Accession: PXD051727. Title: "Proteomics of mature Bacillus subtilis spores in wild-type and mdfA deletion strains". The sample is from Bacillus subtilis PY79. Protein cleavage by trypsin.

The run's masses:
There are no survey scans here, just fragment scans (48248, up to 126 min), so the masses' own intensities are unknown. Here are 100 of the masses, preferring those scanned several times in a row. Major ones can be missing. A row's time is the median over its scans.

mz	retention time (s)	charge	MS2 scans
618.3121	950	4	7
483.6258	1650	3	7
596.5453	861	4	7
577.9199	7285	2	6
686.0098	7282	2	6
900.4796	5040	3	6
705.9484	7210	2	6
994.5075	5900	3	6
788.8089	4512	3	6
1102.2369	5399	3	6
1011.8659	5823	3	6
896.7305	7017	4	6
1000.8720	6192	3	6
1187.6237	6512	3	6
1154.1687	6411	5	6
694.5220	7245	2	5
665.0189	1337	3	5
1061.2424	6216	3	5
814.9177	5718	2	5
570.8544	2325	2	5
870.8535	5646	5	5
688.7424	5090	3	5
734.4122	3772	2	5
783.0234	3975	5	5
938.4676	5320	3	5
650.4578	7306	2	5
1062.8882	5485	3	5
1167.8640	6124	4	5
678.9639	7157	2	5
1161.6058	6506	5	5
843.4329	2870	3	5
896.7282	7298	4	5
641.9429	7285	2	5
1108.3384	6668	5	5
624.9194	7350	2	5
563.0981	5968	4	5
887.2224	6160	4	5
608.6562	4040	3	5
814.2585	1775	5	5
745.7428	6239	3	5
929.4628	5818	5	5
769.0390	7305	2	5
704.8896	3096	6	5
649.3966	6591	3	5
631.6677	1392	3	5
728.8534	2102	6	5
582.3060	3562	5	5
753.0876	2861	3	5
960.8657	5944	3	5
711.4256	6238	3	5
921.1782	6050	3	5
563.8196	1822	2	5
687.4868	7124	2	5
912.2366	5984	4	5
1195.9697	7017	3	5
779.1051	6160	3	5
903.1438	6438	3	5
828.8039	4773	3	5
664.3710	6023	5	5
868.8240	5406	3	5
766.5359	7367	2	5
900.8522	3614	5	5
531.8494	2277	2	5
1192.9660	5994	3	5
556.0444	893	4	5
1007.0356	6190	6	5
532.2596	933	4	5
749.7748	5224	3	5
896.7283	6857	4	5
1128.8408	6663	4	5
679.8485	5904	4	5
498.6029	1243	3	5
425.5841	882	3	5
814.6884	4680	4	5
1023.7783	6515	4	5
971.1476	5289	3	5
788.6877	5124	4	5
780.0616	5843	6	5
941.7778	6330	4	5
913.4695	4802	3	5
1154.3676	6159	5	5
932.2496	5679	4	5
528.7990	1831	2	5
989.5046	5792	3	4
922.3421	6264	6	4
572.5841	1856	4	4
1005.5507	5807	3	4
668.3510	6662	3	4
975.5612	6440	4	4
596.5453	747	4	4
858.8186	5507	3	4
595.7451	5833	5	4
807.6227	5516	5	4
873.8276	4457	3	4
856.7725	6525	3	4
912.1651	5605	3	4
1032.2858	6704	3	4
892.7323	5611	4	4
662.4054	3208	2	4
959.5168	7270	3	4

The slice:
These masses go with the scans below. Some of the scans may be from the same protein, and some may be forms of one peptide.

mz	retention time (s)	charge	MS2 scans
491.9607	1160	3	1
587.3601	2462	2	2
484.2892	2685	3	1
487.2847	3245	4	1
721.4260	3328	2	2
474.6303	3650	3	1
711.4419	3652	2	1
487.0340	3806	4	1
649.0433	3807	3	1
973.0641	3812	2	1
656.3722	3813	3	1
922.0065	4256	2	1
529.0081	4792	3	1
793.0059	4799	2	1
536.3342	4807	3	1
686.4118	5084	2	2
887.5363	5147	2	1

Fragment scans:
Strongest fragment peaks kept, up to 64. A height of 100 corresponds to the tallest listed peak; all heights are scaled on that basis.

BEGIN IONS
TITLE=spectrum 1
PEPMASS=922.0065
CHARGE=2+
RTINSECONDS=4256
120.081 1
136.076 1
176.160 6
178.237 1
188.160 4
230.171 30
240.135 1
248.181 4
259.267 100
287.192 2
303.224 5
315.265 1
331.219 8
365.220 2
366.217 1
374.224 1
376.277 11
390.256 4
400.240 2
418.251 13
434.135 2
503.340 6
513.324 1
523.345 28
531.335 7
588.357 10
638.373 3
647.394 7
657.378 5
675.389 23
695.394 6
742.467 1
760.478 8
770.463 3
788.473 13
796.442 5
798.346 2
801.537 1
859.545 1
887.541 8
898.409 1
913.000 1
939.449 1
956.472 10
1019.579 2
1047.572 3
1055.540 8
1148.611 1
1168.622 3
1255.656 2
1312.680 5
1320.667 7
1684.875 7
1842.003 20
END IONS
Putative peptide: [+229.1629]-TSLGSIVC[+57.0215]TGDFK[+229.1629] (prob. 99%)
Source protein: Ribonuclease J2 (rnjB, O31760)
Fragment matches:
  376.277 y1
  523.345 y2
  638.373 y3
  695.394 y4
  796.442 y5
  956.472 y6
  1055.540 y7
  1168.622 y8
  1255.656 y9
  1312.680 y10
  331.219 b1
  418.251 b2
  531.335 b3
  588.357 b4
  675.389 b5
  788.473 b6
  887.541 b7
  1047.572 b8
  1148.611 b9
  1320.667 b11
  939.449 y6-NH3
  400.240 b2-H2O
  513.324 b3-H2O
  657.378 b5-H2O
  770.463 b6-H2O
  303.224 a1
  390.256 a2
  503.340 a3
  647.394 a5
  760.478 a6
  859.545 a7
  1019.579 a8
  913.000 prec-H2O^2+
  434.135 internal C[+57.0215]TGD
  120.081 imm F
  230.171 tag ion

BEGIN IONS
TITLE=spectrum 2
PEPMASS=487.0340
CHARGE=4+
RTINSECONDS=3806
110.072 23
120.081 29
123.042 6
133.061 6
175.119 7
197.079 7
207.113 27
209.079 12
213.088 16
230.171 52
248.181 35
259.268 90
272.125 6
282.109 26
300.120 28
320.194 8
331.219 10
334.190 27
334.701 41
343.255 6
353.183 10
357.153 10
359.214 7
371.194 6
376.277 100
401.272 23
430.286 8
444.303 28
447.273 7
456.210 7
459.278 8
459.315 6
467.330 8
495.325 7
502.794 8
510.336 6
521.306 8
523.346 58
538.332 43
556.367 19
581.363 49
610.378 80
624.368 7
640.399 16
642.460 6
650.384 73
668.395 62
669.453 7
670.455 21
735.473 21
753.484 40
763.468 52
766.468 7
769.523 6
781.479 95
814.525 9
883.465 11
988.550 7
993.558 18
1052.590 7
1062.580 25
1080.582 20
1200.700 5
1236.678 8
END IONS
Putative peptide: [+229.1629]-TIHSIPDSVGVSFK[+229.1629] (prob. 99%)
Source protein: Ribonuclease J2 (rnjB, O31760)
Fragment matches:
  376.277 y1
  523.346 y2
  610.378 y3
  766.468 y5
  331.219 b1
  444.303 b2
  581.363 b3
  668.395 b4
  334.701 b4^2+
  781.479 b5
  993.558 b7
  1080.582 b8
  1236.678 b10
  650.384 b4-H2O
  763.468 b5-H2O
  1062.580 b8-H2O
  640.399 a4
  753.484 a5
  1052.590 a8
  213.088 internal PD
  282.109 internal PDS-H2O
  300.120 internal PDS
  456.210 internal PDSVG
  110.072 imm H
  120.081 imm F
  230.171 tag ion

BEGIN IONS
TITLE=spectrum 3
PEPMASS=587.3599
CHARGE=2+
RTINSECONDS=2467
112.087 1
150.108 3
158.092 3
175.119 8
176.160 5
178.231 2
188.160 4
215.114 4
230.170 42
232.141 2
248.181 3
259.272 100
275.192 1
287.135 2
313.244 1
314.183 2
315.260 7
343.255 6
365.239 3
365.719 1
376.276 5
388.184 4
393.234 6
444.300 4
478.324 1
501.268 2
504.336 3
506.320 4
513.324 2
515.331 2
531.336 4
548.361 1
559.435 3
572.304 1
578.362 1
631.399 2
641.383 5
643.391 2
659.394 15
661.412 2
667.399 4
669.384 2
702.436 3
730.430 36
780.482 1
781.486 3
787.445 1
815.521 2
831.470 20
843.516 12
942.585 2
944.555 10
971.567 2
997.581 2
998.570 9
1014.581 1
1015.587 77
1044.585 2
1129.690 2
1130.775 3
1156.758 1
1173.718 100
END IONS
Putative peptide: [+229.1629]-ITSQAIVGR (prob. 99%)
Source protein: DNA polymerase III subunit tau (dnaX, P09122)
Fragment matches:
  175.119 y1
  232.141 y2
  515.331 y5
  643.391 y6
  831.470 y8
  343.255 b1
  444.300 b2
  531.336 b3
  659.394 b4
  730.430 b5
  843.516 b6
  942.585 b7
  158.092 y1-NH3
  215.114 y2-NH3
  314.183 y3-NH3
  513.324 b3-H2O
  641.383 b4-H2O
  315.260 a1
  631.399 a4
  702.436 a5
  815.521 a6
  578.362 prec-H2O^2+
  1173.718 prec
  287.135 internal SQA
  388.184 internal TSQA
  112.087 imm R-NH3
  230.170 tag ion

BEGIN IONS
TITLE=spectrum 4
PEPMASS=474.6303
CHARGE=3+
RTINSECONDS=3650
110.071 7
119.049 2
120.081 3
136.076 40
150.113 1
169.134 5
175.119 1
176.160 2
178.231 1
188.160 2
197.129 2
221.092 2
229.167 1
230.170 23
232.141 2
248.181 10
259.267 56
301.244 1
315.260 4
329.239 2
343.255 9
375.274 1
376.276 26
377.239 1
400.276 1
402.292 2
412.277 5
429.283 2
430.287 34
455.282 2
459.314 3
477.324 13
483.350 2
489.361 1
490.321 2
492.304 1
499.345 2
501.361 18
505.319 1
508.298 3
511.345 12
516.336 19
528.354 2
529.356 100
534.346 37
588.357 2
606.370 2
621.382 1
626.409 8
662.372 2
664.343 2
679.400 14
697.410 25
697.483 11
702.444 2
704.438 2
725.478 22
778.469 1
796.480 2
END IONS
Putative peptide: [+229.1629]-LSVPVYGTK[+229.1629] (prob. 99%)
Source protein: Ribonuclease J2 (rnjB, O31760)
Fragment matches:
  376.276 y1
  477.324 y2
  534.346 y3
  697.410 y4
  796.480 y5
  343.255 b1
  430.287 b2
  529.356 b3
  626.409 b4
  725.478 b5
  459.314 y2-H2O
  516.336 y3-H2O
  679.400 y4-H2O
  778.469 y5-H2O
  412.277 b2-H2O
  511.345 b3-H2O
  315.260 a1
  402.292 a2
  501.361 a3
  697.483 a5
  169.134 internal VP-CO
  197.129 internal VP
  221.092 internal YG
  136.076 imm Y
  230.170 tag ion

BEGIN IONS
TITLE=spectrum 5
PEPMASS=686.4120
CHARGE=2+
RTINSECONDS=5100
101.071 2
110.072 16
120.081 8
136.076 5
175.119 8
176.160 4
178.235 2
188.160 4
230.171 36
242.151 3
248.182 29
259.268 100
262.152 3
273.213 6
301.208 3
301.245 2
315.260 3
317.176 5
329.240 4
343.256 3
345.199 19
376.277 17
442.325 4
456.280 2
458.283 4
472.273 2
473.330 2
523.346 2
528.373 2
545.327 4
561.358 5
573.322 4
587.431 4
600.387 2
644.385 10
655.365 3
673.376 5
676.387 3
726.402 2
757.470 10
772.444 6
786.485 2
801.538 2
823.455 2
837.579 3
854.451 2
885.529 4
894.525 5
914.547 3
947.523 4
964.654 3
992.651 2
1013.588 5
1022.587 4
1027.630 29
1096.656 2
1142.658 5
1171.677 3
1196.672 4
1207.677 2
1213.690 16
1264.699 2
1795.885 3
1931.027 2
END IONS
Putative peptide: [+229.1629]-N[+0.9840]LQSVLQLAR (prob. 99%)
Source protein: Ribonuclease J2 (rnjB, O31760)
Fragment matches:
  175.119 y1
  600.387 y5
  786.485 y7
  914.547 y8
  1027.630 y9
  345.199 b1
  458.283 b2
  673.376 b4
  772.444 b5
  885.529 b6
  1013.588 b7
  655.365 b4-H2O
  101.071 imm Q
  230.171 tag ion

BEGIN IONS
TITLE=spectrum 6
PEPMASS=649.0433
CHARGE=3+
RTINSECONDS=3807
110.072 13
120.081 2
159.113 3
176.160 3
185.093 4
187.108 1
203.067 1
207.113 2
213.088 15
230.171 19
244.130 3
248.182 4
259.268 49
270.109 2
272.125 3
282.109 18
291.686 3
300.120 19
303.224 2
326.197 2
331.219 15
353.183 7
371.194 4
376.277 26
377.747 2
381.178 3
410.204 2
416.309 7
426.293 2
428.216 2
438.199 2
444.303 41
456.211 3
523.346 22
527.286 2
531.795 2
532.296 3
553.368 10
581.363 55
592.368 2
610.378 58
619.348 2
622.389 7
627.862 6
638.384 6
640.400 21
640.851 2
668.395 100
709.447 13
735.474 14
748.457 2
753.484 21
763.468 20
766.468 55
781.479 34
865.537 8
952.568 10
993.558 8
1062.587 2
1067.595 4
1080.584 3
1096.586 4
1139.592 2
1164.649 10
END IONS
Same neutral mass as scan 2, in a different charge state and at about the same time. The peaks in common include scan 2's b4, b5, b7, b8, y1, y2, y3 and y5.
Putative peptide: [+229.1629]-TIHSIPDSVGVSFK[+229.1629] (prob. 99%)
Source protein: Ribonuclease J2 (rnjB, O31760)
Fragment matches:
  376.277 y1
  523.346 y2
  610.378 y3
  709.447 y4
  766.468 y5
  865.537 y6
  952.568 y7
  1067.595 y8
  1164.649 y9
  331.219 b1
  444.303 b2
  581.363 b3
  668.395 b4
  781.479 b5
  993.558 b7
  1080.584 b8
  592.368 y3-H2O
  748.457 y5-H2O
  426.293 b2-H2O
  763.468 b5-H2O
  1062.587 b8-H2O
  531.795 b8-H2O^2+
  303.224 a1
  416.309 a2
  553.368 a3
  640.400 a4
  753.484 a5
  159.113 internal SV-CO
  185.093 internal PD-CO
  187.108 internal SV
  203.067 internal DS
  213.088 internal PD
  244.130 internal SVG
  282.109 internal PDS-H2O
  300.120 internal PDS
  456.211 internal PDSVG
  110.072 imm H
  120.081 imm F
  230.171 tag ion

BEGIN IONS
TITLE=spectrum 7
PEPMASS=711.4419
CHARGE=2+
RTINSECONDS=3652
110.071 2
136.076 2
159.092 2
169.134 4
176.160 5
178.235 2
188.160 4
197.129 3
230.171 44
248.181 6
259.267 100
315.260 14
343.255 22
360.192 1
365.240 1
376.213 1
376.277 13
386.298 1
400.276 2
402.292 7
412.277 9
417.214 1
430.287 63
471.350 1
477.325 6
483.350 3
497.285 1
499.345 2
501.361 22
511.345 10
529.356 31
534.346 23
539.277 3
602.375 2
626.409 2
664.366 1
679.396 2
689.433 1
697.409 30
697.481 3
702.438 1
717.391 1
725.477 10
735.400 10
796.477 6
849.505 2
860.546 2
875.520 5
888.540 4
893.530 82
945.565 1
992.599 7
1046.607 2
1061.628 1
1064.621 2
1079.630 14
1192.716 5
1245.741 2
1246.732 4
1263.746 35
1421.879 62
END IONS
Same neutral mass as scan 4, at another charge and at about the same time. Shared peaks include that scan's b3, b4, b5, y1, y2, y3, y4 and y5.
Putative peptide: [+229.1629]-LSVPVYGTK[+229.1629] (prob. 99%)
Source protein: Ribonuclease J2 (rnjB, O31760)
Fragment matches:
  376.277 y1
  477.325 y2
  534.346 y3
  697.409 y4
  796.477 y5
  893.530 y6
  992.599 y7
  1079.630 y8
  343.255 b1
  430.287 b2
  529.356 b3
  626.409 b4
  725.477 b5
  888.540 b6
  945.565 b7
  1046.607 b8
  679.396 y4-H2O
  875.520 y6-H2O
  1061.628 y8-H2O
  412.277 b2-H2O
  511.345 b3-H2O
  315.260 a1
  402.292 a2
  501.361 a3
  697.481 a5
  860.546 a6
  702.438 prec-H2O^2+
  1421.879 prec
  169.134 internal VP-CO
  197.129 internal VP
  360.192 internal PVY
  417.214 internal PVYG
  136.076 imm Y
  230.171 tag ion

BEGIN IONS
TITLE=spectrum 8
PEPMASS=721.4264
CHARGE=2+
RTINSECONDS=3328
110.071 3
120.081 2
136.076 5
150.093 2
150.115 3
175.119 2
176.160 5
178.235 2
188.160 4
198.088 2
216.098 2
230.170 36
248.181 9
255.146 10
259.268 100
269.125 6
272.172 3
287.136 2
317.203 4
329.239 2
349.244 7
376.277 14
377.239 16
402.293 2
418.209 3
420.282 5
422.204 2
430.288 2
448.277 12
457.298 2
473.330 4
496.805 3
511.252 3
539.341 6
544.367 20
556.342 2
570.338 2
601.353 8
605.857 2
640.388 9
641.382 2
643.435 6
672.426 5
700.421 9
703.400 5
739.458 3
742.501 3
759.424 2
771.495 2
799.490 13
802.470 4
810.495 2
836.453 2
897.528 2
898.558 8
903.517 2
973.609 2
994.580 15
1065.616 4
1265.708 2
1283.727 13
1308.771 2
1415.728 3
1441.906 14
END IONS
Putative peptide: [+229.1629]-FAPSAVTYK[+229.1629] (prob. 99%)
Source protein: DNA polymerase III subunit tau (dnaX, P09122)
Fragment matches:
  376.277 y1
  539.341 y2
  640.388 y3
  739.458 y4
  810.495 y5
  897.528 y6
  994.580 y7
  1065.616 y8
  377.239 b1
  448.277 b2
  703.400 b5
  802.470 b6
  903.517 b7
  349.244 a1
  420.282 a2
  120.081 imm F
  136.076 imm Y
  230.170 tag ion

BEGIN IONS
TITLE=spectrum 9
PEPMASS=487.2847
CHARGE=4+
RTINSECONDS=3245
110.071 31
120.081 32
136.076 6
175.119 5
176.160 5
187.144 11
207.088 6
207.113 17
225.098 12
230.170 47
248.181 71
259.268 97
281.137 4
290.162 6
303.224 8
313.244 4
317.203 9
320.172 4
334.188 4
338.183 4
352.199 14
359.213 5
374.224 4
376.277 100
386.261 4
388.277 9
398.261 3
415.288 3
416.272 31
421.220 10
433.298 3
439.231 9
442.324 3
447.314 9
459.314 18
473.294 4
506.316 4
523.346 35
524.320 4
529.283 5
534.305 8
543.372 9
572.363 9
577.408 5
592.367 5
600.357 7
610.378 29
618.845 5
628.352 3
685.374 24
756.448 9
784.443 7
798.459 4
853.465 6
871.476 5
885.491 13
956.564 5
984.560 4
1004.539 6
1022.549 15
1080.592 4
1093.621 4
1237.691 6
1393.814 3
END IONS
Putative peptide: [+229.1629]-TIHSIPDSVGVSFK[+229.1629] isolated at M+1 (prob. 80%)
Source protein: Ribonuclease J2 (rnjB, O31760), if the peptide is right
Fragment matches:
  376.277 y1
  523.346 y2
  610.378 y3
  534.305 y8^2+
  1080.592 b8
  618.845 b10^2+
  506.316 y2-NH3
  592.367 y3-H2O
  303.224 a1
  320.172 internal IHS-H2O
  338.183 internal IHS
  110.071 imm H
  120.081 imm F
  230.170 tag ion

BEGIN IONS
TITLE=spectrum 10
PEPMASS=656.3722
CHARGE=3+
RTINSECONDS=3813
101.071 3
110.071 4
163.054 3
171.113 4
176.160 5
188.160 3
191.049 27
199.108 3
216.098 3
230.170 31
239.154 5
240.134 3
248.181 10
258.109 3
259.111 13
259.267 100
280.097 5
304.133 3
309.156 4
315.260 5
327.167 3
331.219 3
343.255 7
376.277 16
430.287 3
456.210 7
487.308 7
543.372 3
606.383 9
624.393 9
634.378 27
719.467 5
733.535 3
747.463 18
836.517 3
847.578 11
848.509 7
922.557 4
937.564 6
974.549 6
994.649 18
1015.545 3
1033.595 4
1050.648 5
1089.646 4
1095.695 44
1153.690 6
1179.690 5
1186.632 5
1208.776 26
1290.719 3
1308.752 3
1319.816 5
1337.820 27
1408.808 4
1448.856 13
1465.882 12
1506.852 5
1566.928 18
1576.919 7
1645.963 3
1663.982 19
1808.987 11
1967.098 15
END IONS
Putative peptide: no reliable match

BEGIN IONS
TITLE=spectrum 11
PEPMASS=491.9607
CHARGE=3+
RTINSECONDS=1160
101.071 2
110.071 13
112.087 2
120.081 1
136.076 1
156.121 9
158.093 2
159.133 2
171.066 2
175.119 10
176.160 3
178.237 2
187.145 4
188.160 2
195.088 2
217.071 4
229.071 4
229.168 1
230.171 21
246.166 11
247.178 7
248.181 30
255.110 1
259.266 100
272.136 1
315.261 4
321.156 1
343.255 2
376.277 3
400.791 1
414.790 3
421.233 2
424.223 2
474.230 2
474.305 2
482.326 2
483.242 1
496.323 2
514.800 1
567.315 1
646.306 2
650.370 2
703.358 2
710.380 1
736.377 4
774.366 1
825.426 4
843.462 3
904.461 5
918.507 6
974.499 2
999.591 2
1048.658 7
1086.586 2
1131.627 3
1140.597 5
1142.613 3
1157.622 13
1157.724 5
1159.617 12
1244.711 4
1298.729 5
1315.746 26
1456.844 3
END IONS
Putative peptide: [+229.1629]-LK[+229.1629]QYGHNR (prob. 90%)
Source protein: Ribonuclease J2 (rnjB, O31760)
Fragment matches:
  175.119 y1
  483.242 y4
  646.306 y5
  774.366 y6
  1131.627 y7
  343.255 b1
  414.790 b3^2+
  496.323 b4^2+
  1048.658 b5
  158.093 y1-NH3
  272.136 y2-NH3
  315.261 a1
  101.071 imm Q
  110.071 imm H
  112.087 imm R-NH3
  136.076 imm Y
  230.171 tag ion

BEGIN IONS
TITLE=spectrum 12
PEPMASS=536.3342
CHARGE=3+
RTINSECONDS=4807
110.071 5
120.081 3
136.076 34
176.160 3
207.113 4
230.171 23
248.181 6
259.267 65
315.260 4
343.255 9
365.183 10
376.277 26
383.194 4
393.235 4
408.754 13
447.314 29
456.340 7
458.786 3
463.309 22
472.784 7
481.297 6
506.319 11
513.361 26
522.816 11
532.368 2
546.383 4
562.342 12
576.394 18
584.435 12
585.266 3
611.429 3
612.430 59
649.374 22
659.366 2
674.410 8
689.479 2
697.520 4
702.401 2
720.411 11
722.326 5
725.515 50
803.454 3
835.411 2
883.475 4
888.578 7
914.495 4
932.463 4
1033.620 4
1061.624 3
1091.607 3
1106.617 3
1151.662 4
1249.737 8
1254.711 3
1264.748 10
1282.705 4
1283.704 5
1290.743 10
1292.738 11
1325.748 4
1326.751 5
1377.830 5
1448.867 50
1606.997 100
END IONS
Putative peptide: no reliable match

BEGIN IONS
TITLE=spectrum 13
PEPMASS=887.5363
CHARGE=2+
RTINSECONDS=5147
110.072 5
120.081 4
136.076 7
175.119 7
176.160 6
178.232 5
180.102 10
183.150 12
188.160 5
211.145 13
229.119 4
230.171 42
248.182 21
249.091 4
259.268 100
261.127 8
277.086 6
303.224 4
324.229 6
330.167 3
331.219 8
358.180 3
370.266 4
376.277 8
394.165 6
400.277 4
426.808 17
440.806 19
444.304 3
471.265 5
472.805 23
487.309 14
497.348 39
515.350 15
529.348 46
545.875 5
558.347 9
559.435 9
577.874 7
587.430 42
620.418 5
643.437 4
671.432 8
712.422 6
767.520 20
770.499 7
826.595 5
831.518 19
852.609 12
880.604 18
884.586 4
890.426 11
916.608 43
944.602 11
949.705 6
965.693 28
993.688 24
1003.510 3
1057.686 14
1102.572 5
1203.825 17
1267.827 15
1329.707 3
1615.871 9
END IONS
Putative peptide: [+229.1629]-K[+229.1629]PM[+15.9949]IIPIIM[+15.9949]EV (prob. 99%)
Source protein: Ribonuclease J2 (rnjB, O31760)
Fragment matches:
  394.165 y3
  587.430 b1
  831.518 b3
  944.602 b4
  1057.686 b5
  529.348 b5^2+
  577.874 b6^2+
  1267.827 b7
  229.119 y2-H2O
  330.167 y3-CH4SO
  767.520 b3-CH4SO
  880.604 b4-CH4SO
  993.688 b5-CH4SO
  1203.825 b7-CH4SO
  559.435 a1
  916.608 a4
  324.229 internal IIP
  358.180 internal PM[+15.9949]I
  471.265 internal PM[+15.9949]II
  230.171 tag ion

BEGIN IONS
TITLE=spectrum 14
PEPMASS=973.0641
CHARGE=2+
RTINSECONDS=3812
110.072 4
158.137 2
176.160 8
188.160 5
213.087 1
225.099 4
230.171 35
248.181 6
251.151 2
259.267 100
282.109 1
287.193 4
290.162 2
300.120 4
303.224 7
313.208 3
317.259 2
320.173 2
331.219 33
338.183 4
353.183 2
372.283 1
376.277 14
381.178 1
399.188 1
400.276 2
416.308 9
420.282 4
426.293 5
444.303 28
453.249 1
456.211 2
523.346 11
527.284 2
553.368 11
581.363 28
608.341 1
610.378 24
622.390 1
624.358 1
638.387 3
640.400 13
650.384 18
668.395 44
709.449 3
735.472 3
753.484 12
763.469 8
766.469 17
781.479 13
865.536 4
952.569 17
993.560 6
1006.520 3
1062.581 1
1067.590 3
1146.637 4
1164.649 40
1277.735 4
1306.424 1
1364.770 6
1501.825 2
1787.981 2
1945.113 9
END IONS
The same neutral mass as scan 6, at another charge and at about the same time. Shared peaks include that scan's y2, y3, y4, y5, y6, y7, y8 and y9.
Putative peptide: [+229.1629]-TIHSIPDSVGVSFK[+229.1629] (prob. 99%)
Source protein: Ribonuclease J2 (rnjB, O31760)
Fragment matches:
  376.277 y1
  523.346 y2
  610.378 y3
  709.449 y4
  766.469 y5
  865.536 y6
  952.569 y7
  1067.590 y8
  1164.649 y9
  1277.735 y10
  1364.770 y11
  1501.825 y12
  331.219 b1
  444.303 b2
  581.363 b3
  668.395 b4
  781.479 b5
  993.560 b7
  1146.637 y9-H2O
  426.293 b2-H2O
  650.384 b4-H2O
  763.469 b5-H2O
  1062.581 b8-H2O
  303.224 a1
  416.308 a2
  553.368 a3
  640.400 a4
  753.484 a5
  1945.113 prec
  213.087 internal PD
  225.099 internal HS
  251.151 internal IH
  282.109 internal PDS-H2O
  300.120 internal PDS
  320.173 internal IHS-H2O
  338.183 internal IHS
  399.188 internal PDSV
  456.211 internal PDSVG
  110.072 imm H
  230.171 tag ion

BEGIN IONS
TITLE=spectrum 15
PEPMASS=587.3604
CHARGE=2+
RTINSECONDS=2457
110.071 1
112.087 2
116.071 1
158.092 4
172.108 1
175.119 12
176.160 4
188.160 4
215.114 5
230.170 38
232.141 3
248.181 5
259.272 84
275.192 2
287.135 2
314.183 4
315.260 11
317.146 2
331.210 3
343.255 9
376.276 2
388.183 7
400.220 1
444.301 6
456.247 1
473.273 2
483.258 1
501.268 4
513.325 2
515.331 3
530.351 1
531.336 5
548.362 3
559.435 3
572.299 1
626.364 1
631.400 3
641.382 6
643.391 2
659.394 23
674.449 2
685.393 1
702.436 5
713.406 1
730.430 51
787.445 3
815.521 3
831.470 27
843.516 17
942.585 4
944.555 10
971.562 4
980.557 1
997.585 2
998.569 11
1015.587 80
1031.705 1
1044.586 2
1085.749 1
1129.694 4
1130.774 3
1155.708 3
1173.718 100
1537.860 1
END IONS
The same precursor as scan 3 and at about the same time. Recurring here: scan 3's b5, b6, b7, y1, y2, y5, y6 and y8.
Putative peptide: [+229.1629]-ITSQAIVGR (prob. 99%)
Source protein: DNA polymerase III subunit tau (dnaX, P09122)
Fragment matches:
  175.119 y1
  232.141 y2
  331.210 y3
  515.331 y5
  643.391 y6
  831.470 y8
  343.255 b1
  444.301 b2
  531.336 b3
  659.394 b4
  730.430 b5
  843.516 b6
  942.585 b7
  158.092 y1-NH3
  215.114 y2-NH3
  314.183 y3-NH3
  626.364 y6-NH3
  513.325 b3-H2O
  641.382 b4-H2O
  713.406 b5-NH3
  315.260 a1
  631.400 a4
  702.436 a5
  815.521 a6
  1173.718 prec
  287.135 internal SQA
  317.146 internal TSQ
  388.183 internal TSQA
  400.220 internal SQAI
  112.087 imm R-NH3
  230.170 tag ion

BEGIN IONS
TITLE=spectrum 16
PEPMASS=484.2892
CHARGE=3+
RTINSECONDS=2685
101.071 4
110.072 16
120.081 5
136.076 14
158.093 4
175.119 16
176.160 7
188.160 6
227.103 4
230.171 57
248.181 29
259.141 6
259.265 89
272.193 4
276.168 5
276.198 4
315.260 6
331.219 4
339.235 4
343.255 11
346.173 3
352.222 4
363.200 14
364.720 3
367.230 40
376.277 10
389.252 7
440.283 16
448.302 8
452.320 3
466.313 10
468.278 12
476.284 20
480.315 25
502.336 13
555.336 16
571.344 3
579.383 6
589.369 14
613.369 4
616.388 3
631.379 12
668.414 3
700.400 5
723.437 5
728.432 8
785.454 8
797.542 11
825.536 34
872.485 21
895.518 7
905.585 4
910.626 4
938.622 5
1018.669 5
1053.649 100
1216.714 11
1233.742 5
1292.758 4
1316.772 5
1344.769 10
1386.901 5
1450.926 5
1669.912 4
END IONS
Putative peptide: [+229.1629]-HLVSGPEIITR (prob. 99%)
Source protein: Ribonuclease J2 (rnjB, O31760)
Fragment matches:
  175.119 y1
  276.168 y2
  389.252 y3
  502.336 y4
  631.379 y5
  728.432 y6
  364.720 y6^2+
  785.454 y7
  872.485 y8
  367.230 b1
  480.315 b2
  579.383 b3
  723.437 b5
  158.093 y1-NH3
  259.141 y2-NH3
  613.369 y5-H2O
  339.235 a1
  452.320 a2
  110.072 imm H
  230.171 tag ion

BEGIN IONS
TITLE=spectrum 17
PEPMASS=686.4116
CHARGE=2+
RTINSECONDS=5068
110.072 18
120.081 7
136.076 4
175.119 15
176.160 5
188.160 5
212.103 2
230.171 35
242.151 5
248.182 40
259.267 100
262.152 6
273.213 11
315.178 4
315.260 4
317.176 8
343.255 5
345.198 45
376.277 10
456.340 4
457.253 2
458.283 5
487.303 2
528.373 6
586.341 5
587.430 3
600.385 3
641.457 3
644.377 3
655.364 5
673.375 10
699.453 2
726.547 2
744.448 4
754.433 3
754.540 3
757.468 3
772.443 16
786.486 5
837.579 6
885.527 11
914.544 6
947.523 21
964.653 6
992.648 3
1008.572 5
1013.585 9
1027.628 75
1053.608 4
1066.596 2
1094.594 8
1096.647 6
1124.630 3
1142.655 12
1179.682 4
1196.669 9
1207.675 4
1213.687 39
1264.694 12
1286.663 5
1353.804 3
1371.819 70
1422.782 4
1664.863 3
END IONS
The same precursor as scan 5. Shared peaks include that scan's b5, b6, b7, y1, y5, y7, y8 and y9.
Putative peptide: [+229.1629]-N[+0.9840]LQSVLQLAR (prob. 99%)
Source protein: Ribonuclease J2 (rnjB, O31760)
Fragment matches:
  175.119 y1
  487.303 y4
  600.385 y5
  699.453 y6
  786.486 y7
  914.544 y8
  1027.628 y9
  345.198 b1
  458.283 b2
  586.341 b3
  673.375 b4
  772.443 b5
  885.527 b6
  1013.585 b7
  655.364 b4-H2O
  754.433 b5-H2O
  744.448 a5
  1371.819 prec
  230.171 tag ion

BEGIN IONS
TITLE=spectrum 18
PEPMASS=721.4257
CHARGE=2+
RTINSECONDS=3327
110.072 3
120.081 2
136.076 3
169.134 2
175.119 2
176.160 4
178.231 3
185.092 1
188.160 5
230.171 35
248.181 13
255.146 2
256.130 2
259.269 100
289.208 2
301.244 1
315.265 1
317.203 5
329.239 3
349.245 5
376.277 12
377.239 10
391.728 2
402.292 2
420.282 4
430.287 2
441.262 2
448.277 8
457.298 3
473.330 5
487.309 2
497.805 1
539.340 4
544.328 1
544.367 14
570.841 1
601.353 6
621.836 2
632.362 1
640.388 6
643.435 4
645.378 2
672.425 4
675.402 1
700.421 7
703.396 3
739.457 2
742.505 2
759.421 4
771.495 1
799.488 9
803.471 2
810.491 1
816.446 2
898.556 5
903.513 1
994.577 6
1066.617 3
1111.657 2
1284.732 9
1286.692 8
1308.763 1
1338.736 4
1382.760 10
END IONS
Same precursor as scan 8 and at about the same time. The peaks in common include scan 8's b5, b7, y1, y2, y3, y4, y5 and y7.
Putative peptide: [+229.1629]-FAPSAVTYK[+229.1629] (prob. 99%)
Source protein: DNA polymerase III subunit tau (dnaX, P09122)
Fragment matches:
  376.277 y1
  539.340 y2
  640.388 y3
  739.457 y4
  810.491 y5
  994.577 y7
  377.239 b1
  448.277 b2
  632.362 b4
  703.396 b5
  903.513 b7
  349.245 a1
  420.282 a2
  675.402 a5
  120.081 imm F
  136.076 imm Y
  230.171 tag ion

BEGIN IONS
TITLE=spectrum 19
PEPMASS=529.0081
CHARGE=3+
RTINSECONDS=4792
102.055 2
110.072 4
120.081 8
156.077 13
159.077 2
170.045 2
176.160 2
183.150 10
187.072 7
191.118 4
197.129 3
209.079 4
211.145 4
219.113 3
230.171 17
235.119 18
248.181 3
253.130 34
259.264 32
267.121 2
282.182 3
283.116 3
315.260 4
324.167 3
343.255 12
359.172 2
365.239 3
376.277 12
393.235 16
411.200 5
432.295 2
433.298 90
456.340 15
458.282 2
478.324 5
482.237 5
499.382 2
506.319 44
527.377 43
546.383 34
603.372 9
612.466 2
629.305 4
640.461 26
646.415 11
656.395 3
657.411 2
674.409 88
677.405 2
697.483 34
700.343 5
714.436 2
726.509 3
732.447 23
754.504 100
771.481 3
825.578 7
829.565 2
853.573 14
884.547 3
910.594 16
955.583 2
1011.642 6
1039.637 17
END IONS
Putative peptide: [+229.1629]-IIALGGVGEIGK[+229.1629] (prob. 99%)
Source protein: Ribonuclease J2 (rnjB, O31760)
Fragment matches:
  376.277 y1
  433.298 y2
  546.383 y3
  732.447 y5
  343.255 b1
  456.340 b2
  527.377 b3
  640.461 b4
  697.483 b5
  754.504 b6
  853.573 b7
  910.594 b8
  1039.637 b9
  657.411 y4-H2O
  714.436 y5-H2O
  315.260 a1
  499.382 a3
  612.466 a4
  726.509 a6
  825.578 a7
  1011.642 a9
  159.077 internal GE-CO
  187.072 internal GE
  102.055 imm E
  230.171 tag ion

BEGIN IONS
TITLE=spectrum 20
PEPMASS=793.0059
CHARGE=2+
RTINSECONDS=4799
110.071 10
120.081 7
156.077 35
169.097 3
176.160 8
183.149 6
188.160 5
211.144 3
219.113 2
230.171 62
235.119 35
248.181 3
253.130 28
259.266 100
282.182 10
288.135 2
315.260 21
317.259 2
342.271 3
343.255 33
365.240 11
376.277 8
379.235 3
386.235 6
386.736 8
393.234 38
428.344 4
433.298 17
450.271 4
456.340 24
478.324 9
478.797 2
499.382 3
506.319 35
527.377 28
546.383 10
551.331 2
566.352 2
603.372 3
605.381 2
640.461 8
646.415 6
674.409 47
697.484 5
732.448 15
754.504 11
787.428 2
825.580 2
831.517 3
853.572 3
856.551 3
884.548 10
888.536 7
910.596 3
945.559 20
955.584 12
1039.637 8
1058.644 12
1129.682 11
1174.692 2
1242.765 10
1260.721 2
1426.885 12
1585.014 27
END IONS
Same neutral mass as scan 19, at another charge and at about the same time. Shared peaks include scan 19's b6, b7, b8, b9, y1, y2, y3 and y5.
Putative peptide: [+229.1629]-IIALGGVGEIGK[+229.1629] (prob. 99%)
Source protein: Ribonuclease J2 (rnjB, O31760)
Fragment matches:
  376.277 y1
  433.298 y2
  546.383 y3
  732.448 y5
  831.517 y6
  888.536 y7
  945.559 y8
  1058.644 y9
  1129.682 y10
  1242.765 y11
  343.255 b1
  456.340 b2
  527.377 b3
  640.461 b4
  697.484 b5
  754.504 b6
  853.572 b7
  910.596 b8
  1039.637 b9
  315.260 a1
  428.344 a2
  499.382 a3
  825.580 a7
  1585.014 prec
  230.171 tag ion

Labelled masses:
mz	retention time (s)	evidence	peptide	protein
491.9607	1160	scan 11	[+229.1629]-LK[+229.1629]QYGHNR	rnjB
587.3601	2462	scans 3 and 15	[+229.1629]-ITSQAIVGR	dnaX
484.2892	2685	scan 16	[+229.1629]-HLVSGPEIITR	rnjB
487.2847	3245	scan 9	[+229.1629]-TIHSIPDSVGVSFK[+229.1629] isolated at M+1 (uncertain)	rnjB, if the peptide is right
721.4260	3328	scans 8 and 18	[+229.1629]-FAPSAVTYK[+229.1629]	dnaX
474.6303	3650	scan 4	[+229.1629]-LSVPVYGTK[+229.1629]	rnjB
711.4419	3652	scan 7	[+229.1629]-LSVPVYGTK[+229.1629]	rnjB
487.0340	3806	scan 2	[+229.1629]-TIHSIPDSVGVSFK[+229.1629]	rnjB
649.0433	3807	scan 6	[+229.1629]-TIHSIPDSVGVSFK[+229.1629]	rnjB
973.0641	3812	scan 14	[+229.1629]-TIHSIPDSVGVSFK[+229.1629]	rnjB
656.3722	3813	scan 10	unknown	-
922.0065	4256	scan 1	[+229.1629]-TSLGSIVC[+57.0215]TGDFK[+229.1629]	rnjB
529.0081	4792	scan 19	[+229.1629]-IIALGGVGEIGK[+229.1629]	rnjB
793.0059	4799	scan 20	[+229.1629]-IIALGGVGEIGK[+229.1629]	rnjB
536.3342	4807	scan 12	unknown	-
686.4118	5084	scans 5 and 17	[+229.1629]-N[+0.9840]LQSVLQLAR	rnjB
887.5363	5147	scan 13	[+229.1629]-K[+229.1629]PM[+15.9949]IIPIIM[+15.9949]EV	rnjB

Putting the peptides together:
- Scans 1, 2, 4, 5, 6, 7, 11, 13, 14, 16, 17, 19 and 20: 8 peptides of Ribonuclease J2 (rnjB, O31760). These scans cover residues 11-22, 90-98, 108-115, 140-166, 259-268, 479-489 and 545-555 of its 555 residues. Scan 9 may belong here too.
- Scans 3, 8, 15 and 18: 2 peptides of DNA polymerase III subunit tau (dnaX, P09122). These scans cover residues 113-121 and 178-186 of its 563 residues.